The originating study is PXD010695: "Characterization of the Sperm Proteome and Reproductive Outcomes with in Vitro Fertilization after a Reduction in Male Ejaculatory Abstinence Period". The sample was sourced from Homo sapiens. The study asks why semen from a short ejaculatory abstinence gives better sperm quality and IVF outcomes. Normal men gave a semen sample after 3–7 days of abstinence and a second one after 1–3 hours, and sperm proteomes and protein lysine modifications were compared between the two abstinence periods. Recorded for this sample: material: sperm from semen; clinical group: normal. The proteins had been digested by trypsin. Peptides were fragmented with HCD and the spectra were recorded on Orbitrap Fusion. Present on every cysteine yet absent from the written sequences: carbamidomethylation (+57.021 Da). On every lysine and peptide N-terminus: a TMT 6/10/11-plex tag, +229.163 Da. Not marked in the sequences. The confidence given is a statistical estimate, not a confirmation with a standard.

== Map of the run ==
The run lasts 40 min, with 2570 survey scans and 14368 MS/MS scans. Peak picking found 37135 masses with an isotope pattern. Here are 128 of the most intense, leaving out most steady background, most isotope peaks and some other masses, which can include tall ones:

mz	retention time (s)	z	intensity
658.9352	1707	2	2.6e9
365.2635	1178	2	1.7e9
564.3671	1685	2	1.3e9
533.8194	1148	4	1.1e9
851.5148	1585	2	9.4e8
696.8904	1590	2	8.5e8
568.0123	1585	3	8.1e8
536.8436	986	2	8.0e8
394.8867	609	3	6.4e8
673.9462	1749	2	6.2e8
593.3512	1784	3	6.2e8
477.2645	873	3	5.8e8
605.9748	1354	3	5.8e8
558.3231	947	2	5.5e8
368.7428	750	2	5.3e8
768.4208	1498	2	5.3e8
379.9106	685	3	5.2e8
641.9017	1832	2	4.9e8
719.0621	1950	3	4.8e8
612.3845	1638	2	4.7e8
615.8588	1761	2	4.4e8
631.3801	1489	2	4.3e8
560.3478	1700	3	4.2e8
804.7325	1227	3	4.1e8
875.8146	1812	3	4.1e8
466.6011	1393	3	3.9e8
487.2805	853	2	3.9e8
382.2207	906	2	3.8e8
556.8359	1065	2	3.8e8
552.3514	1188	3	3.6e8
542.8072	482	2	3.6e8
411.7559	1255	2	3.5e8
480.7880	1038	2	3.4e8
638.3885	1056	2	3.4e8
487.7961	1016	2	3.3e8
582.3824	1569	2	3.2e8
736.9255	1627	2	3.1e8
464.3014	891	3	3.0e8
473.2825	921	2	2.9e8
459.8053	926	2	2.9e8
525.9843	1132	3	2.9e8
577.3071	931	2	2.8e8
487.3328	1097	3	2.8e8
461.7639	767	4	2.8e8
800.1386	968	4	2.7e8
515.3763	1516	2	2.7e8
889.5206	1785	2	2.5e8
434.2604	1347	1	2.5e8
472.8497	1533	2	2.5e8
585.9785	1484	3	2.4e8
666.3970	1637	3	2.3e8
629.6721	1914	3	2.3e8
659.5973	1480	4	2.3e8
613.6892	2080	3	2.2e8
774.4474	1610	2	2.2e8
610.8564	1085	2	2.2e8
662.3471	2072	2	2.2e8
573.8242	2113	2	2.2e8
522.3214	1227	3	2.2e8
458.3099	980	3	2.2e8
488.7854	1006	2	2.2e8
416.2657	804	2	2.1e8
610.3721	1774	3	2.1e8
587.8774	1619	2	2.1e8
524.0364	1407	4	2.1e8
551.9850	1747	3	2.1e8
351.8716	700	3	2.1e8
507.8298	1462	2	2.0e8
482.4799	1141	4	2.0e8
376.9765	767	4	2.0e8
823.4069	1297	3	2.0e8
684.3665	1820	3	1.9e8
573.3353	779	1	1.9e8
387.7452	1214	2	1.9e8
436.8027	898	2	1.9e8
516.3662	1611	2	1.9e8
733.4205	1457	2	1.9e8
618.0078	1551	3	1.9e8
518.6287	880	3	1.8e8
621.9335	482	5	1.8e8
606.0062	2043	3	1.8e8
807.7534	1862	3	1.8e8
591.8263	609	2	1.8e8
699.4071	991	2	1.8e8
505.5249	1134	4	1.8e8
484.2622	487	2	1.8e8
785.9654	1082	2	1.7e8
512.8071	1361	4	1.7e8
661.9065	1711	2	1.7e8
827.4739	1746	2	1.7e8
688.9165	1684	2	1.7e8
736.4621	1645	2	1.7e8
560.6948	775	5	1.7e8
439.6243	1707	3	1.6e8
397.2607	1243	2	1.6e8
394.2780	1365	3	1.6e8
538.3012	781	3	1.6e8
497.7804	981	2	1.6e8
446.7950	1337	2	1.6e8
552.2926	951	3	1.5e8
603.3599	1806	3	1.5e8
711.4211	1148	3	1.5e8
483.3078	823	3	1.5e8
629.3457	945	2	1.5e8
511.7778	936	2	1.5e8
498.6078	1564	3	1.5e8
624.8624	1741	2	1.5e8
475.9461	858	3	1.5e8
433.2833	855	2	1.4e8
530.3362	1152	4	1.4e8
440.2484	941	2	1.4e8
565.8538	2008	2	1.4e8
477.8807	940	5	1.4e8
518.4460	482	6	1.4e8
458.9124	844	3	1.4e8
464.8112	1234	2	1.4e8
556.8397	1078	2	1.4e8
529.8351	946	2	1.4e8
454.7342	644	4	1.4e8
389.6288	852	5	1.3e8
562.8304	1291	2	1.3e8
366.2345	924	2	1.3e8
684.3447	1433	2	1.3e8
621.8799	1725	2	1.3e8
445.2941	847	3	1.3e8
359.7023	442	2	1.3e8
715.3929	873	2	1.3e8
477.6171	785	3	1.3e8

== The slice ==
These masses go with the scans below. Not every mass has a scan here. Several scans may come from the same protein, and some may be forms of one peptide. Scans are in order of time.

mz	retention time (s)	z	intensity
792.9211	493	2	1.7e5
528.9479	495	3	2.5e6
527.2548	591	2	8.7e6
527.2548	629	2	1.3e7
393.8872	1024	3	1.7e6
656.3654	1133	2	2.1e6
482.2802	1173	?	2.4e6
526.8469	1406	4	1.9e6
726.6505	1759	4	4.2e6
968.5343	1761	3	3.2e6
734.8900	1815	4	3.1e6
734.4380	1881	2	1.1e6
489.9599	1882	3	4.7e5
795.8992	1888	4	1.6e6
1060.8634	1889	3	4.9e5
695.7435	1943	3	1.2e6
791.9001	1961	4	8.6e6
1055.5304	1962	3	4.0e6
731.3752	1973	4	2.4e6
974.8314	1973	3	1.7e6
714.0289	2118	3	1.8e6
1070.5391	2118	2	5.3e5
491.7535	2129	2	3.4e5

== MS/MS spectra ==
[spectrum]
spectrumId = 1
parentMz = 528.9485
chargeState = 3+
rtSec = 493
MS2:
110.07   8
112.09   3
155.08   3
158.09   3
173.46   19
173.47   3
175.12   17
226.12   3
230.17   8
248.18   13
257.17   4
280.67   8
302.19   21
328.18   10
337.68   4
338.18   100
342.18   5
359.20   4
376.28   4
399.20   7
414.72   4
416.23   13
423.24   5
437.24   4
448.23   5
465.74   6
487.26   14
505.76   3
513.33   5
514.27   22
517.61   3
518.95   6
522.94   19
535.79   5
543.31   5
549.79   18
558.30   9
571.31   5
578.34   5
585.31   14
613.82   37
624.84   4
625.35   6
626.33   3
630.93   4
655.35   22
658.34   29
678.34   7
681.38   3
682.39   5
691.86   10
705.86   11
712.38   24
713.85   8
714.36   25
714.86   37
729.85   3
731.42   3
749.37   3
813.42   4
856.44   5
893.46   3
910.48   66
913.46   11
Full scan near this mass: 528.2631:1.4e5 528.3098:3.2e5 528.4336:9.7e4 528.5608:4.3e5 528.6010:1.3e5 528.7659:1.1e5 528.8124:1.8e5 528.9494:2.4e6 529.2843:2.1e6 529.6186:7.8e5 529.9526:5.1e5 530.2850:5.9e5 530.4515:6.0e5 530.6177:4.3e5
Likeliest peptide: SSRDPTGPAAGPSR
Posterior probability: 99%
From: Ferritin, mitochondrial (FTMT, Q8N4E7)
Identified fragments:
mz,ion
338.18,b4^2+
910.48,y10
613.82,b11^2+
658.34,b4-17
712.38,y8
514.27,b8^2+
655.35,y7
522.94,precursor-18^3+
549.79,b9^2+
175.12,y1
487.26,y5
585.31,b10^2+
416.23,y4
705.86,b13^2+
913.46,b7-17
328.18,y7^2+
558.30,y6
230.17,intact tag
280.67,b3^2+
399.20,y4-17
465.74,b7^2+
342.18,y3-17
856.44,b6-17
543.31,b3-17
813.42,y9
359.20,y3
437.24,b6^2+
158.09,y1-17
112.09,imm R-17
155.08,internal GP
505.76,b8-17^2+
226.12,internal GPA

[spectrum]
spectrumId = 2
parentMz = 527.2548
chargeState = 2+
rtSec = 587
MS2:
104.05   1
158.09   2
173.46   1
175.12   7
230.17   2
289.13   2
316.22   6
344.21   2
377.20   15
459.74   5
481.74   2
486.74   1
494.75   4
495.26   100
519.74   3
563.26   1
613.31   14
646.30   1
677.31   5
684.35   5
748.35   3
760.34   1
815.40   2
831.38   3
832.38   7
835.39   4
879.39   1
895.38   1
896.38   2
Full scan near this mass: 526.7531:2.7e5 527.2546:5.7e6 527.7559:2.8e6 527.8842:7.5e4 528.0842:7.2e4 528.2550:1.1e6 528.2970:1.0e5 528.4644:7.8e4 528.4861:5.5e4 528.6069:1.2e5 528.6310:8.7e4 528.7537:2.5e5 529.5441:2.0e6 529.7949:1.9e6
Likeliest peptide: NM[Oxidation]ADAMR
Posterior probability: 99%
From: ATP-citrate synthase (ACLY, P53396)
Identified fragments:
mz,ion
495.26,precursor-64^2+
377.20,y3
613.31,b4-64
175.12,y1
316.22,a1
677.31,b4
684.35,b5-64
748.35,b5
815.40,b6-64
230.17,intact tag
344.21,b1
158.09,y1-17
289.13,y2-17
104.05,imm M
563.26,y5
879.39,b6
646.30,y6-64

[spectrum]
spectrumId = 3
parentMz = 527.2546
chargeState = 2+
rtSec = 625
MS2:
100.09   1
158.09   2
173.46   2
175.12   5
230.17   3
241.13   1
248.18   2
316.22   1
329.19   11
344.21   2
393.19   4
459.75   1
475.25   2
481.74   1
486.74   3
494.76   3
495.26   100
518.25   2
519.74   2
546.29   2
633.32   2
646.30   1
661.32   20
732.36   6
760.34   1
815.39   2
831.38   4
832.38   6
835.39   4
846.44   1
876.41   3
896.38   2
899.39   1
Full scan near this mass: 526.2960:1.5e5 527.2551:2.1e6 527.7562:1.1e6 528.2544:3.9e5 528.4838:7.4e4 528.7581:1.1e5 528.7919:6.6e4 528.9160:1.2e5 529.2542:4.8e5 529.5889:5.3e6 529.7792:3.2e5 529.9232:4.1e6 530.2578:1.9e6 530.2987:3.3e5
Likeliest peptide: NMADAM[Oxidation]R
Posterior probability: 99%
From: ATP-citrate synthase (ACLY, P53396)
Identified fragments:
mz,ion
495.26,precursor-64^2+
661.32,b4
329.19,y3-64
732.36,b5
175.12,y1
393.19,y3
230.17,intact tag
815.39,b6-64
344.21,b1
633.32,a4
158.09,y1-17
475.25,b2
546.29,b3
518.25,precursor-18^2+
646.30,y6-64
316.22,a1

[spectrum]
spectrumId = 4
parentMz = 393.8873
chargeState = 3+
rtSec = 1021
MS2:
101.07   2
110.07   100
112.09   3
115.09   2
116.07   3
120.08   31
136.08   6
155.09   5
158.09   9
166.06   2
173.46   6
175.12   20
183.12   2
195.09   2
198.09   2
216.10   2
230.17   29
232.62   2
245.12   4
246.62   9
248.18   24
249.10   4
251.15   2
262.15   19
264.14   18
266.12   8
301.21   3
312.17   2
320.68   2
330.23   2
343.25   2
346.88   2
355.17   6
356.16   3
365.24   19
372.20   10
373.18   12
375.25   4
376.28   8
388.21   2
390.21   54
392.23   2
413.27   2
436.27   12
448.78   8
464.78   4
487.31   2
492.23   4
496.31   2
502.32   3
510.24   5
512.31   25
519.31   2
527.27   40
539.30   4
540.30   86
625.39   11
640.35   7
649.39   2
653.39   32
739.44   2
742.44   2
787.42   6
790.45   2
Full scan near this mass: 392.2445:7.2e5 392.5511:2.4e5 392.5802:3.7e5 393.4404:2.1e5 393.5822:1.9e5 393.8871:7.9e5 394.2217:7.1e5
Likeliest peptide: YFLHQSR
Posterior probability: 99%
From: Ferritin, mitochondrial (FTMT, Q8N4E7)
Identified fragments:
mz,ion
110.07,imm H
540.30,b2
390.21,y3
527.27,y4
653.39,b3
120.08,imm F
230.17,intact tag
512.31,a2
175.12,y1
262.15,y2
365.24,a1
264.14,y4^2+
373.18,y3-17
625.39,a3
372.20,y3-18
158.09,y1-17
266.12,internal HQ
640.35,y5
136.08,imm Y
787.42,y6
510.24,y4-17
245.12,y2-17
112.09,imm R-17
101.07,imm Q
312.17,y5-17^2+
388.21,precursor-17^3+
251.15,internal LH
198.09,internal QS-18
216.10,internal QS
790.45,b4
320.68,y5^2+

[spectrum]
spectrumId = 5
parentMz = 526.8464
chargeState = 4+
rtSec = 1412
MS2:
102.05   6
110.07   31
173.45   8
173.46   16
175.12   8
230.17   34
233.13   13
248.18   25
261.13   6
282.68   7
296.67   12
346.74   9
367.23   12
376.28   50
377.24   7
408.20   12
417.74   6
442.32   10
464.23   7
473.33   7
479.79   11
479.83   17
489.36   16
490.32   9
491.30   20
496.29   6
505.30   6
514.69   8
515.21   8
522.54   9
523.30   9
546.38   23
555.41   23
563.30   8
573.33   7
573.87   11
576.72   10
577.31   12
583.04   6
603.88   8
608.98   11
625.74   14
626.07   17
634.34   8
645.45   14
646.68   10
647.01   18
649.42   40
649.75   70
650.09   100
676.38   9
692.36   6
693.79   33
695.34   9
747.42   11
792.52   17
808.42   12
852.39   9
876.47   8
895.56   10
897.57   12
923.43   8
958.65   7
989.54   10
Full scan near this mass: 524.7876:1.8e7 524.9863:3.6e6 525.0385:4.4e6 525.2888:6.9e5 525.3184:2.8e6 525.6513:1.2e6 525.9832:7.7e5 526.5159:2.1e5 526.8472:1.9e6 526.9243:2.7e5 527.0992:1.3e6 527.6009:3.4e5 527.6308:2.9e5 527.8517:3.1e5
Likeliest peptide: FGELLKPQKK
Posterior probability: 35%
From: Leucine-rich repeat and IQ domain-containing protein 4 (LRRIQ4, A6NIV6), if the peptide is right
Identified fragments:
mz,ion
376.28,y1
230.17,intact tag
479.83,y4^2+
573.87,b6^2+
576.72,y9^3+
676.38,b4
563.30,b3
514.69,y7^3+
958.65,y4
377.24,b1
102.05,imm E

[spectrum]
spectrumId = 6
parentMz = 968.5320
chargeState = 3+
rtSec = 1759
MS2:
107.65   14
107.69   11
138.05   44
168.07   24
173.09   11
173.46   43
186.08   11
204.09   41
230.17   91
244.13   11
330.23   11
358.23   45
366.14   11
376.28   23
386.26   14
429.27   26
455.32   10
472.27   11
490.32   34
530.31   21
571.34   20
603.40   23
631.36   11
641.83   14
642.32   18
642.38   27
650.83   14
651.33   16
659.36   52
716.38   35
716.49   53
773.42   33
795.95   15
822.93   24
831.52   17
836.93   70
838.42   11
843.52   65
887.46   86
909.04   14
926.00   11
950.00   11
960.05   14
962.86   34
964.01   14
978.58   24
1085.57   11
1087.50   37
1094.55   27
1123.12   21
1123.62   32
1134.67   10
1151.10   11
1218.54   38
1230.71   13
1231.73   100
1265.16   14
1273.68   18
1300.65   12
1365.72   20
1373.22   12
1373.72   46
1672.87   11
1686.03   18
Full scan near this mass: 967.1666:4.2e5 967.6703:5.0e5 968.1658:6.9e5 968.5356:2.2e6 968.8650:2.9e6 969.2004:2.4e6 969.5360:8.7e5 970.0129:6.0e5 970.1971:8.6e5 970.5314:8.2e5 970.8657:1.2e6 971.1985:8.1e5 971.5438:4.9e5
Likeliest peptide: QATEGPCNMPKPGVFDLINK
Posterior probability: 99%
From: Enoyl-CoA delta isomerase 2 (ECI2, O75521)
Identified fragments:
mz,ion
1231.73,y9
230.17,intact tag
836.93,b11^2+
843.52,y11^2+
716.49,y4
659.36,b4
358.23,b1
1218.54,b9
1087.50,b8
716.38,b5
962.86,precursor-17^3+
490.32,y2
1123.62,y16^2+ 13C
1094.55,b16^2+
429.27,b2
978.58,y6
603.40,y3
376.28,y1
530.31,b3
1123.12,y16^2+
642.32,b4-17
1273.68,y19^2+
1686.03,y11
831.52,y5
1265.16,y19-17^2+
909.04,y12^2+
1672.87,b11
173.09,internal AT
330.23,a1
631.36,a4
1151.10,b17^2+
1134.67,y8
455.32,internal PK

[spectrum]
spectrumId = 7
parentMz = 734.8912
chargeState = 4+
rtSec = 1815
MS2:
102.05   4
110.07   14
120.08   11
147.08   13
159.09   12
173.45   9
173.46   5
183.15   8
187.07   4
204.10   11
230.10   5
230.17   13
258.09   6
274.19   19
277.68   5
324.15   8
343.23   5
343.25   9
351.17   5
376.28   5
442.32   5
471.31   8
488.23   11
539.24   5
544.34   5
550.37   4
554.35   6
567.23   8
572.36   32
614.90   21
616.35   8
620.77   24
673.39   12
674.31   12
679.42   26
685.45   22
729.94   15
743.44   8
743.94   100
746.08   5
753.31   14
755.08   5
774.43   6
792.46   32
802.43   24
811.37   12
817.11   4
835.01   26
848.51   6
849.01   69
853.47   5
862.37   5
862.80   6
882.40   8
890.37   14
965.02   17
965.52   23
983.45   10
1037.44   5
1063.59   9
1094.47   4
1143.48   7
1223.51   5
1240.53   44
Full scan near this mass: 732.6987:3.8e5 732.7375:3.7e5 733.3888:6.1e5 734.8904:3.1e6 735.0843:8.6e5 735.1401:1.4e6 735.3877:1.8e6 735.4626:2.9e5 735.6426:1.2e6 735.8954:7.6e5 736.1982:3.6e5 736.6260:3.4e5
Likeliest peptide: LQTIWKEEPIPCTAHWHFGQ
Posterior probability: 99%
From: Ribosyldihydronicotinamide dehydrogenase [quinone] (NQO2, P16083)
Identified fragments:
mz,ion
743.94,b8^2+
849.01,b10^2+
1240.53,y10
792.46,b9^2+
572.36,b3
679.42,b7^2+
620.77,y10^2+
802.43,internal WKEE
685.45,b4
614.90,b6^2+
110.07,imm H
753.31,internal PCTAHW
230.17,intact tag
147.08,y1
159.09,imm W
673.39,internal WKE
811.37,y6
674.31,y5
204.10,y2
488.23,y4
120.08,imm F
983.45,y8
343.25,b1
1063.59,b14^2+
567.23,internal PCTAH
616.35,internal KEE
882.40,y7
324.15,internal HW
471.31,b2
1143.48,y9
554.35,b3-18
862.80,b17^3+
258.09,internal PC
755.08,b15^3+
1223.51,y10-17
230.10,internal PC-28
351.17,y3
544.34,internal WK
187.07,y2-17
817.11,b16^3+
102.05,imm E

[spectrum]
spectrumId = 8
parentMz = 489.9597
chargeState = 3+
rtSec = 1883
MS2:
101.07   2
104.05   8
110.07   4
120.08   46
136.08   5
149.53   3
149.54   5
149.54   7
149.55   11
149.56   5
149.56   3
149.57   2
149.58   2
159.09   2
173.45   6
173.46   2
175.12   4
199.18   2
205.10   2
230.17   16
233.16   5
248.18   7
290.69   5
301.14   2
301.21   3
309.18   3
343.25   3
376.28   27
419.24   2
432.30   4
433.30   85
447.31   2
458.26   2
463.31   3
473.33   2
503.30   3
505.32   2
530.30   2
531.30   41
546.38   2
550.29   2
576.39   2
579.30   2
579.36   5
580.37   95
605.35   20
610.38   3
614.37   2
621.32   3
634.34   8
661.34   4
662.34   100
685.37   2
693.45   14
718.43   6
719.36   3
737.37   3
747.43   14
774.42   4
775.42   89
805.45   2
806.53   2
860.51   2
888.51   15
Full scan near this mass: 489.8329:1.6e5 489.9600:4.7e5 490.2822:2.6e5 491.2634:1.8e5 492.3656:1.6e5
Likeliest peptide: ATEMLIFGK
Posterior probability: 99%
From: Enoyl-CoA delta isomerase 2 (ECI2, O75521)
Identified fragments:
mz,ion
662.34,b4
580.37,y3
775.42,b5
433.30,y2
120.08,imm F
531.30,b3
376.28,y1
230.17,intact tag
888.51,b6
693.45,y4
747.43,a5
104.05,imm M
634.34,a4
290.69,y3^2+
301.21,b1
503.30,a3
205.10,internal FG
806.53,y5
860.51,a6

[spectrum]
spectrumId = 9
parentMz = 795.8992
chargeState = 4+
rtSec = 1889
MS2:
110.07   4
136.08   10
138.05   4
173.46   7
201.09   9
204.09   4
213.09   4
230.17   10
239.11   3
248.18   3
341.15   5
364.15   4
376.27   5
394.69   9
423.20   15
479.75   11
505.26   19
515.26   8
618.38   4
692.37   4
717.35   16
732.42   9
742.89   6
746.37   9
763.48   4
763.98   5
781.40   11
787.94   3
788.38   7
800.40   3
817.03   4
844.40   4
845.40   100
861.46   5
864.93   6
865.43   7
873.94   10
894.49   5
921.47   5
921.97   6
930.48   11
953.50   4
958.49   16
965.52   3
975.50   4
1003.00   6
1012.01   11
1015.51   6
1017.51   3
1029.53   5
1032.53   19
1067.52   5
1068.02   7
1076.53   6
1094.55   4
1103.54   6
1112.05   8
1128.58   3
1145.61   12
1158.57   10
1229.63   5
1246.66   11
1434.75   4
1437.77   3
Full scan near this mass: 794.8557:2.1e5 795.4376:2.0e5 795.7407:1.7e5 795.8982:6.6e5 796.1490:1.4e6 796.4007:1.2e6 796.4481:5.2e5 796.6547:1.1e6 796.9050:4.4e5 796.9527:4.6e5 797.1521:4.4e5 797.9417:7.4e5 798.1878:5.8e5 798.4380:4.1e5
Likeliest peptide: M[Oxidation]GAPDAGLAEYLFDTHTLGNENKQN
Posterior probability: 99%
From: Ferritin, mitochondrial (FTMT, Q8N4E7)
Identified fragments:
mz,ion
845.40,b7
505.26,b3
1032.53,y7
958.49,b8
717.35,b5
1145.61,y8
1012.01,y15^2+
930.48,y14^2+
479.75,y6-17^2+
781.40,b7-64
1246.66,y9
230.17,intact tag
873.94,y13^2+
136.08,imm Y
1158.57,b10
732.42,y4
201.09,internal AE
1112.05,y17^2+
1068.02,y16-17^2+
788.38,b6
865.43,y13-17^2+
1076.53,y16^2+
742.89,y11^2+
921.97,y14-17^2+
1003.00,y15-18^2+
1103.54,b19^2+
864.93,y13-18^2+
1015.51,y7-17
1029.53,b9
1229.63,y9-17
894.49,b8-64
1067.52,y16-18^2+
861.46,y5
341.15,internal GAPD
921.47,y14-18^2+
364.15,internal AEY
110.07,imm H
975.50,y6
692.37,y10^2+
618.38,y3
213.09,internal PD
1128.58,y8-17
239.11,internal TH
800.40,y12^2+

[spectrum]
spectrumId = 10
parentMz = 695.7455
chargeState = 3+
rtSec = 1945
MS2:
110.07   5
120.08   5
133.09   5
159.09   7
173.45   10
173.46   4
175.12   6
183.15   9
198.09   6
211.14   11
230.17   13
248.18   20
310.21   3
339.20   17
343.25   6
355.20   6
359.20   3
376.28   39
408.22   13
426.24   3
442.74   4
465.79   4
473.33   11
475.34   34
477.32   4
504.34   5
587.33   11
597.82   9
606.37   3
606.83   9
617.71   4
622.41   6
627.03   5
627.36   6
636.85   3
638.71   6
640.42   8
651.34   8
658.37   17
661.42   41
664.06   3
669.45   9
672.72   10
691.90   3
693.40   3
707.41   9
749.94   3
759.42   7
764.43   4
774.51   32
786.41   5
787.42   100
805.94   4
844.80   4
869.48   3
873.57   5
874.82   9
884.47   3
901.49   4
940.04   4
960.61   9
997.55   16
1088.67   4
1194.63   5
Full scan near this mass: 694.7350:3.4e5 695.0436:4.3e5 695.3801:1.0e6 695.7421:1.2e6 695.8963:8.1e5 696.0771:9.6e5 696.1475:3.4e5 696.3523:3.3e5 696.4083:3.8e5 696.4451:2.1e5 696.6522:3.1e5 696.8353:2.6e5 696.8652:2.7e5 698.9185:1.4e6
Likeliest peptide: GATGAAEPLQSVLWVK
Posterior probability: 99%
From: Ceramide kinase (CERK, Q8TCT0)
Identified fragments:
mz,ion
787.42,b7
661.42,y3
376.28,y1
475.34,y2
774.51,y4
658.37,b6
339.20,internal PLQ
997.55,b9
230.17,intact tag
587.33,b5
211.14,internal PL
183.15,internal PL-28
960.61,y6
759.42,a7
159.09,imm W
1194.63,b11-18
873.57,y5
1088.67,y7
426.24,internal PLQS
884.47,b8

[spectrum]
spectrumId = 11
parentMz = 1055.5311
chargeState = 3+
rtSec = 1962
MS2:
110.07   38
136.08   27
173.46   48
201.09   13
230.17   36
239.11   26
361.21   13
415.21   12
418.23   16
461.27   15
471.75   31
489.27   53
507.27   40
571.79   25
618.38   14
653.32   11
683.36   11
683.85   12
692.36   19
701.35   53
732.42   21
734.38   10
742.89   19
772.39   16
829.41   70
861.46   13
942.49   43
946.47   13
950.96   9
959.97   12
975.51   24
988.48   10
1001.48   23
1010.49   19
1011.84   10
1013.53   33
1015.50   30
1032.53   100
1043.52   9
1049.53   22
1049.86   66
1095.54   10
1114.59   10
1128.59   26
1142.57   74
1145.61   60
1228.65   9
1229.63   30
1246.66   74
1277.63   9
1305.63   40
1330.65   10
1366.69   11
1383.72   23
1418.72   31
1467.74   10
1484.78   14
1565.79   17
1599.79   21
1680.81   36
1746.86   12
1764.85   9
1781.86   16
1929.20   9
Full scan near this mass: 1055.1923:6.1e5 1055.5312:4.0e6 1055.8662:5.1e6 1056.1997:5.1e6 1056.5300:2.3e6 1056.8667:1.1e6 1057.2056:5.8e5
Compared with scan 9, this peptide measures about 16.00 Da lighter. The peaks in common include scan 9's y4, y5, y6, y7, y8, y9, y10^2+ and y11^2+. Moved by the same mass: scan 9's b3 to 489.27, b5 to 701.35, b6 to 772.39, b7 to 829.41, b8 to 942.49.
Likeliest peptide: MGAPDAGLAEYLFDTHTLGNENKQN
Posterior probability: 99%
From: Ferritin, mitochondrial (FTMT, Q8N4E7)
Identified fragments:
mz,ion
1032.53,y7
1142.57,b10
1246.66,y9
829.41,b7
1049.86,precursor-17^3+
1145.61,y8
489.27,b3
701.35,b5
942.49,b8
1305.63,b11
110.07,imm H
230.17,intact tag
1680.81,b14
1013.53,b9
1418.72,b12
1015.50,y7-17
1229.63,y9-17
136.08,imm Y
239.11,internal TH
1128.59,y8-17
975.51,y6
1001.48,b17-18^2+
1383.72,y10
1049.53,precursor-18^3+
732.42,y4
1599.79,y12
1010.49,b17^2+
742.89,y11^2+
692.36,y10^2+
1565.79,b13
418.23,b2
772.39,b6
1781.86,b15
461.27,a3
618.38,y3
1484.78,y11
861.46,y5
201.09,internal AE
361.21,b1
1746.86,y13
683.85,y10-17^2+
959.97,b16^2+
683.36,y10-18^2+
1366.69,y10-17
734.38,y11-17^2+
1467.74,y11-17
1095.54,b19^2+
1228.65,y9-18
950.96,b16-18^2+
1277.63,a11

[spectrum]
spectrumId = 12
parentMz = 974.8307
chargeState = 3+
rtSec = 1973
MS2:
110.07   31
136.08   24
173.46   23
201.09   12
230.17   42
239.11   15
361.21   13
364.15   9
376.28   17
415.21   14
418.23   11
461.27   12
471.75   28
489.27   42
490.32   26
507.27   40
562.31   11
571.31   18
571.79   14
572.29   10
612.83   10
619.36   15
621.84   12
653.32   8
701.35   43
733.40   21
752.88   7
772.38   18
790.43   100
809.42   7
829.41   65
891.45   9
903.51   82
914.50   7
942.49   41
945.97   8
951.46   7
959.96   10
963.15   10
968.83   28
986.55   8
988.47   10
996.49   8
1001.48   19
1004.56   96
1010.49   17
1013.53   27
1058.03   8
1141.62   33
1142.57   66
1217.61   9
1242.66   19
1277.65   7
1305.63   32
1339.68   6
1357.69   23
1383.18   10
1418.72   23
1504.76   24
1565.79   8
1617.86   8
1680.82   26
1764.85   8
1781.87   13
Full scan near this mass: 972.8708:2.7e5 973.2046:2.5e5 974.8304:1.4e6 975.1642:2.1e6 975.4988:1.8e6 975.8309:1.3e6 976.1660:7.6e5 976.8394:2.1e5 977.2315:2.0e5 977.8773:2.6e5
Relative to scan 11, the neutral mass is about 242.10 Da lighter. Recurring here: that scan's b10, b11, b12, b13, b14, b15, b16^2+ and b17^2+. Shifted by that mass: scan 11's y3 to 376.28 (y1 here), y4 to 490.32 (y2 here), y5 to 619.36 (y3 here), y6 to 733.40 (y4 here), y7 to 790.43 (y5 here).
Likeliest peptide: MGAPDAGLAEYLFDTHTLGNENK
Posterior probability: 99%
From: Ferritin, mitochondrial (FTMT, Q8N4E7)
Identified fragments:
mz,ion
790.43,y5
1004.56,y7
903.51,y6
1142.57,b10
829.41,b7
701.35,b5
489.27,b3
230.17,intact tag
942.49,b8
1141.62,y8
1305.63,b11
110.07,imm H
968.83,precursor-18^3+
1013.53,b9
1680.82,b14
490.32,y2
136.08,imm Y
1504.76,y11
1418.72,b12
1357.69,y10
733.40,y4
1242.66,y9
1001.48,b17-18^2+
571.31,y8^2+
772.38,b6
1010.49,b17^2+
376.28,y1
239.11,internal TH
619.36,y3
361.21,b1
1781.87,b15
621.84,y9^2+
201.09,internal AE
461.27,a3
562.31,y8-18^2+
418.23,b2
959.96,b16^2+
612.83,y9-18^2+
1217.61,y20^2+
364.15,internal AEY
1617.86,y12
1565.79,b13
986.55,y7-18
1058.03,b18-18^2+
914.50,a8
809.42,y12^2+
752.88,y11^2+
1277.65,a11
1339.68,y10-18

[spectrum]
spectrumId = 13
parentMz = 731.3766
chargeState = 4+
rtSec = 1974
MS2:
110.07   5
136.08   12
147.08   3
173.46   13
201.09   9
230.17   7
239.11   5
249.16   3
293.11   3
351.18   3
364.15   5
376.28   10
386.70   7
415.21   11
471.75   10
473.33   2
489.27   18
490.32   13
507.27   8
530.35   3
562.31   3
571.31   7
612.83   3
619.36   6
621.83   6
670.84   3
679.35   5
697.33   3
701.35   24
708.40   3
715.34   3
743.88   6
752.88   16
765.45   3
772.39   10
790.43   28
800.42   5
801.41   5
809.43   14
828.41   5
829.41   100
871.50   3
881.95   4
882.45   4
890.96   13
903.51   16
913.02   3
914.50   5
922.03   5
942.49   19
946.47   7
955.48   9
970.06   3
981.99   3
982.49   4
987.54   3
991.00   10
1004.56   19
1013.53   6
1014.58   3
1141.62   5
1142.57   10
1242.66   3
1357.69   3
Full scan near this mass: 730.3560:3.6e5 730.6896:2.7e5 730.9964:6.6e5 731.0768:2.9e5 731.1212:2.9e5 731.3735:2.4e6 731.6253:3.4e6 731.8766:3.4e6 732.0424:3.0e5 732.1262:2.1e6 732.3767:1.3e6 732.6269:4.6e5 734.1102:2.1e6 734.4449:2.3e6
Same neutral mass as scan 12, at another charge and at about the same time. The peaks in common include scan 12's y7, y8, y8^2+, y9, y9^2+, y10, y11^2+ and y12^2+.
Likeliest peptide: MGAPDAGLAEYLFDTHTLGNENK
Posterior probability: 99%
From: Ferritin, mitochondrial (FTMT, Q8N4E7)
Identified fragments:
mz,ion
829.41,b7
790.43,y5
701.35,b5
1004.56,y7
942.49,b8
489.27,b3
752.88,y11^2+
903.51,y6
809.43,y12^2+
890.96,y13^2+
490.32,y2
136.08,imm Y
376.28,y1
772.39,b6
1142.57,b10
991.00,y15^2+
201.09,internal AE
955.48,y14^2+
230.17,intact tag
946.47,y14-18^2+
571.31,y8^2+
743.88,y11-18^2+
619.36,y3
1013.53,b9
621.83,y9^2+
679.35,y10^2+
1141.62,y8
239.11,internal TH
364.15,internal AEY
110.07,imm H
801.41,a7
800.42,y12-18^2+
914.50,a8
882.45,y13-17^2+
982.49,y15-17^2+
881.95,y13-18^2+
293.11,internal EY
1357.69,y10
1242.66,y9
562.31,y8-18^2+
612.83,y9-18^2+
981.99,y15-18^2+
670.84,y10-17^2+

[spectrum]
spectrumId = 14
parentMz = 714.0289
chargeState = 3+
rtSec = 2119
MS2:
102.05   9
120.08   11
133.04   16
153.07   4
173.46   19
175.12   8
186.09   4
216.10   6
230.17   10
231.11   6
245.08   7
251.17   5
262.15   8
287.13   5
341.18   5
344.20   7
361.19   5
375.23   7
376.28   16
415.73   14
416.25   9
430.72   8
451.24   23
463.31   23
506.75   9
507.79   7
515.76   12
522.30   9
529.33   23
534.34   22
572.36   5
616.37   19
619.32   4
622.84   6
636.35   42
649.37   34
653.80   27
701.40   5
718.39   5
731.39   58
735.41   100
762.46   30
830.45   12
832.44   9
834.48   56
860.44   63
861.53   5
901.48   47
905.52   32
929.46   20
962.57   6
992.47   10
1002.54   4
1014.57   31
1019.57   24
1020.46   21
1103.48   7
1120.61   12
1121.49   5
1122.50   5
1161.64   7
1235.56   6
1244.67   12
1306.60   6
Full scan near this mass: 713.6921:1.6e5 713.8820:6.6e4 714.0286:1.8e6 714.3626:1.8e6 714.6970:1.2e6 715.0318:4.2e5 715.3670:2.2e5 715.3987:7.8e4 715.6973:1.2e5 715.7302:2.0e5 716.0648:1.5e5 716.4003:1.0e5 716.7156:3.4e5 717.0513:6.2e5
Likeliest peptide: WLSDECTNAVVNFLSR
Posterior probability: 99%
From: Enoyl-CoA delta isomerase 2 (ECI2, O75521)
Identified fragments:
mz,ion
735.41,y6
860.44,b5
731.39,b4
834.48,y7
636.35,y5
905.52,y8
1019.57,y9
529.33,b2
1020.46,b6
616.37,b3
133.04,imm C(cam)
1120.61,y10
120.08,imm F
992.47,a6
230.17,intact tag
102.05,imm E
416.25,b1
832.44,a5
522.30,y4
175.12,y1
262.15,y2
245.08,internal DE
375.23,y3
1235.56,b8
216.10,internal TN
1306.60,b9
287.13,internal TNA
718.39,y6-17
361.19,internal VNF
1002.54,y9-17
619.32,y5-17
186.09,internal NA

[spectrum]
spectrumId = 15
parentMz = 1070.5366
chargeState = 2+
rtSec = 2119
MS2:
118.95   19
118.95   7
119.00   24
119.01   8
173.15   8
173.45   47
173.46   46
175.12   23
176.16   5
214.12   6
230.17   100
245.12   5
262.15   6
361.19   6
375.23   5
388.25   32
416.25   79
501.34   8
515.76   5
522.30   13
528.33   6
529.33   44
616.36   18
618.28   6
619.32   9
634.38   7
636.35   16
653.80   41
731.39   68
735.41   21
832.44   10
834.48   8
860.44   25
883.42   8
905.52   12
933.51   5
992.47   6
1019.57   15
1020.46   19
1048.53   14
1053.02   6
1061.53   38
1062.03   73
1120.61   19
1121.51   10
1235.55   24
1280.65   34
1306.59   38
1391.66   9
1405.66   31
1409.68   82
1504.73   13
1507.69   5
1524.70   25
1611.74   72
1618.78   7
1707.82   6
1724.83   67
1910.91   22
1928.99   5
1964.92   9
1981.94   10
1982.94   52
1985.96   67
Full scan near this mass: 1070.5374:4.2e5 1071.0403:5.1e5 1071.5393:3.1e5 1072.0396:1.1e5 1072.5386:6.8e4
Same neutral mass as scan 14, in a different charge state and at about the same time. Shared peaks include that scan's y3, y4, y5, y6, y7, y8, y9 and y10.
Likeliest peptide: WLSDECTNAVVNFLSR
Posterior probability: 99%
From: Enoyl-CoA delta isomerase 2 (ECI2, O75521)
Identified fragments:
mz,ion
230.17,intact tag
1409.68,y12
416.25,b1
1062.03,precursor-17^2+
1611.74,y14
731.39,b4
1724.83,y15
529.33,b2
1306.59,b9
1061.53,precursor-18^2+
1280.65,y11
388.25,a1
1405.66,b10
860.44,b5
1524.70,y13
1235.55,b8
175.12,y1
735.41,y6
1020.46,b6
1120.61,y10
616.36,b3
636.35,y5
1019.57,y9
522.30,y4
1504.73,b11
905.52,y8
1121.51,b7
832.44,a5
619.32,y5-17
1391.66,y12-18
834.48,y7
501.34,a2
1618.78,b12
262.15,y2
992.47,a6
361.19,internal VNF
214.12,internal VN
245.12,y2-17
1507.69,y13-17
375.23,y3

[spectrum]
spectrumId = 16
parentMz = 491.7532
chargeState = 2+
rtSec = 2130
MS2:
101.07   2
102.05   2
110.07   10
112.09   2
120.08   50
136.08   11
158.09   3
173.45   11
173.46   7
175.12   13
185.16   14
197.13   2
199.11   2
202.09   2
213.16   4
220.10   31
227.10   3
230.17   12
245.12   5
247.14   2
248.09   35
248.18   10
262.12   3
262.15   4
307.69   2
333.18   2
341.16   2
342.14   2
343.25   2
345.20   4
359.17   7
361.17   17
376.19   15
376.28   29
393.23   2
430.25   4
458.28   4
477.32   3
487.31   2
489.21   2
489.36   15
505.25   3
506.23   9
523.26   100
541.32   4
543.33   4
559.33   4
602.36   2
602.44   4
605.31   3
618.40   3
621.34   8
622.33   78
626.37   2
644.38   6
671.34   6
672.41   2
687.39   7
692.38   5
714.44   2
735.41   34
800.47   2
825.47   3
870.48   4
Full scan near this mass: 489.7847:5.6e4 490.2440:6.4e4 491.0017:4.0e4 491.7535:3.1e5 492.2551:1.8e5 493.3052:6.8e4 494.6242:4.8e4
Likeliest peptide: not identified

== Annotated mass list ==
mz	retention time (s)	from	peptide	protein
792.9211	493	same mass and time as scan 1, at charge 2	SSRDPTGPAAGPSR	FTMT
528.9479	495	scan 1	SSRDPTGPAAGPSR	FTMT
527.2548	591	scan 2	NM[Oxidation]ADAMR	ACLY
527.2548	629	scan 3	NMADAM[Oxidation]R	ACLY
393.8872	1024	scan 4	YFLHQSR	FTMT
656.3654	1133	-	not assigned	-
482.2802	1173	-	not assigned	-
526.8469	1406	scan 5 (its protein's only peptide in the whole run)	FGELLKPQKK (only a guess)	LRRIQ4, if the peptide is right (rests on one peptide)
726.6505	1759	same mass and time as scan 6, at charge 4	QATEGPCNMPKPGVFDLINK	ECI2
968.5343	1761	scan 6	QATEGPCNMPKPGVFDLINK	ECI2
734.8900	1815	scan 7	LQTIWKEEPIPCTAHWHFGQ	NQO2
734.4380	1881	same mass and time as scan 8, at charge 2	ATEMLIFGK	ECI2
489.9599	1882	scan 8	ATEMLIFGK	ECI2
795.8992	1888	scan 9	M[Oxidation]GAPDAGLAEYLFDTHTLGNENKQN	FTMT
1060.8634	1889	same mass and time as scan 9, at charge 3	M[Oxidation]GAPDAGLAEYLFDTHTLGNENKQN	FTMT
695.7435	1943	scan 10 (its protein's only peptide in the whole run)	GATGAAEPLQSVLWVK	CERK (rests on one peptide)
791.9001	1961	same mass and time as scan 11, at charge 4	MGAPDAGLAEYLFDTHTLGNENKQN	FTMT
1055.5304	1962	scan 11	MGAPDAGLAEYLFDTHTLGNENKQN	FTMT
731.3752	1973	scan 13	MGAPDAGLAEYLFDTHTLGNENK	FTMT
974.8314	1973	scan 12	MGAPDAGLAEYLFDTHTLGNENK	FTMT
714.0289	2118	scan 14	WLSDECTNAVVNFLSR	ECI2
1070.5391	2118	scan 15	WLSDECTNAVVNFLSR	ECI2
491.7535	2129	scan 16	not assigned	-

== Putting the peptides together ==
- Scans 1, 4, 9, 11, 12 and 13: 4 peptides of Ferritin, mitochondrial (FTMT, Q8N4E7). These scans cover residues 54-67, 114-120 and 218-242 of its 242 residues.
- Scans 6, 8, 14 and 15: 3 peptides of Enoyl-CoA delta isomerase 2 (ECI2, O75521). These scans cover residues 71-90, 296-304 and 375-390 of its 394 residues.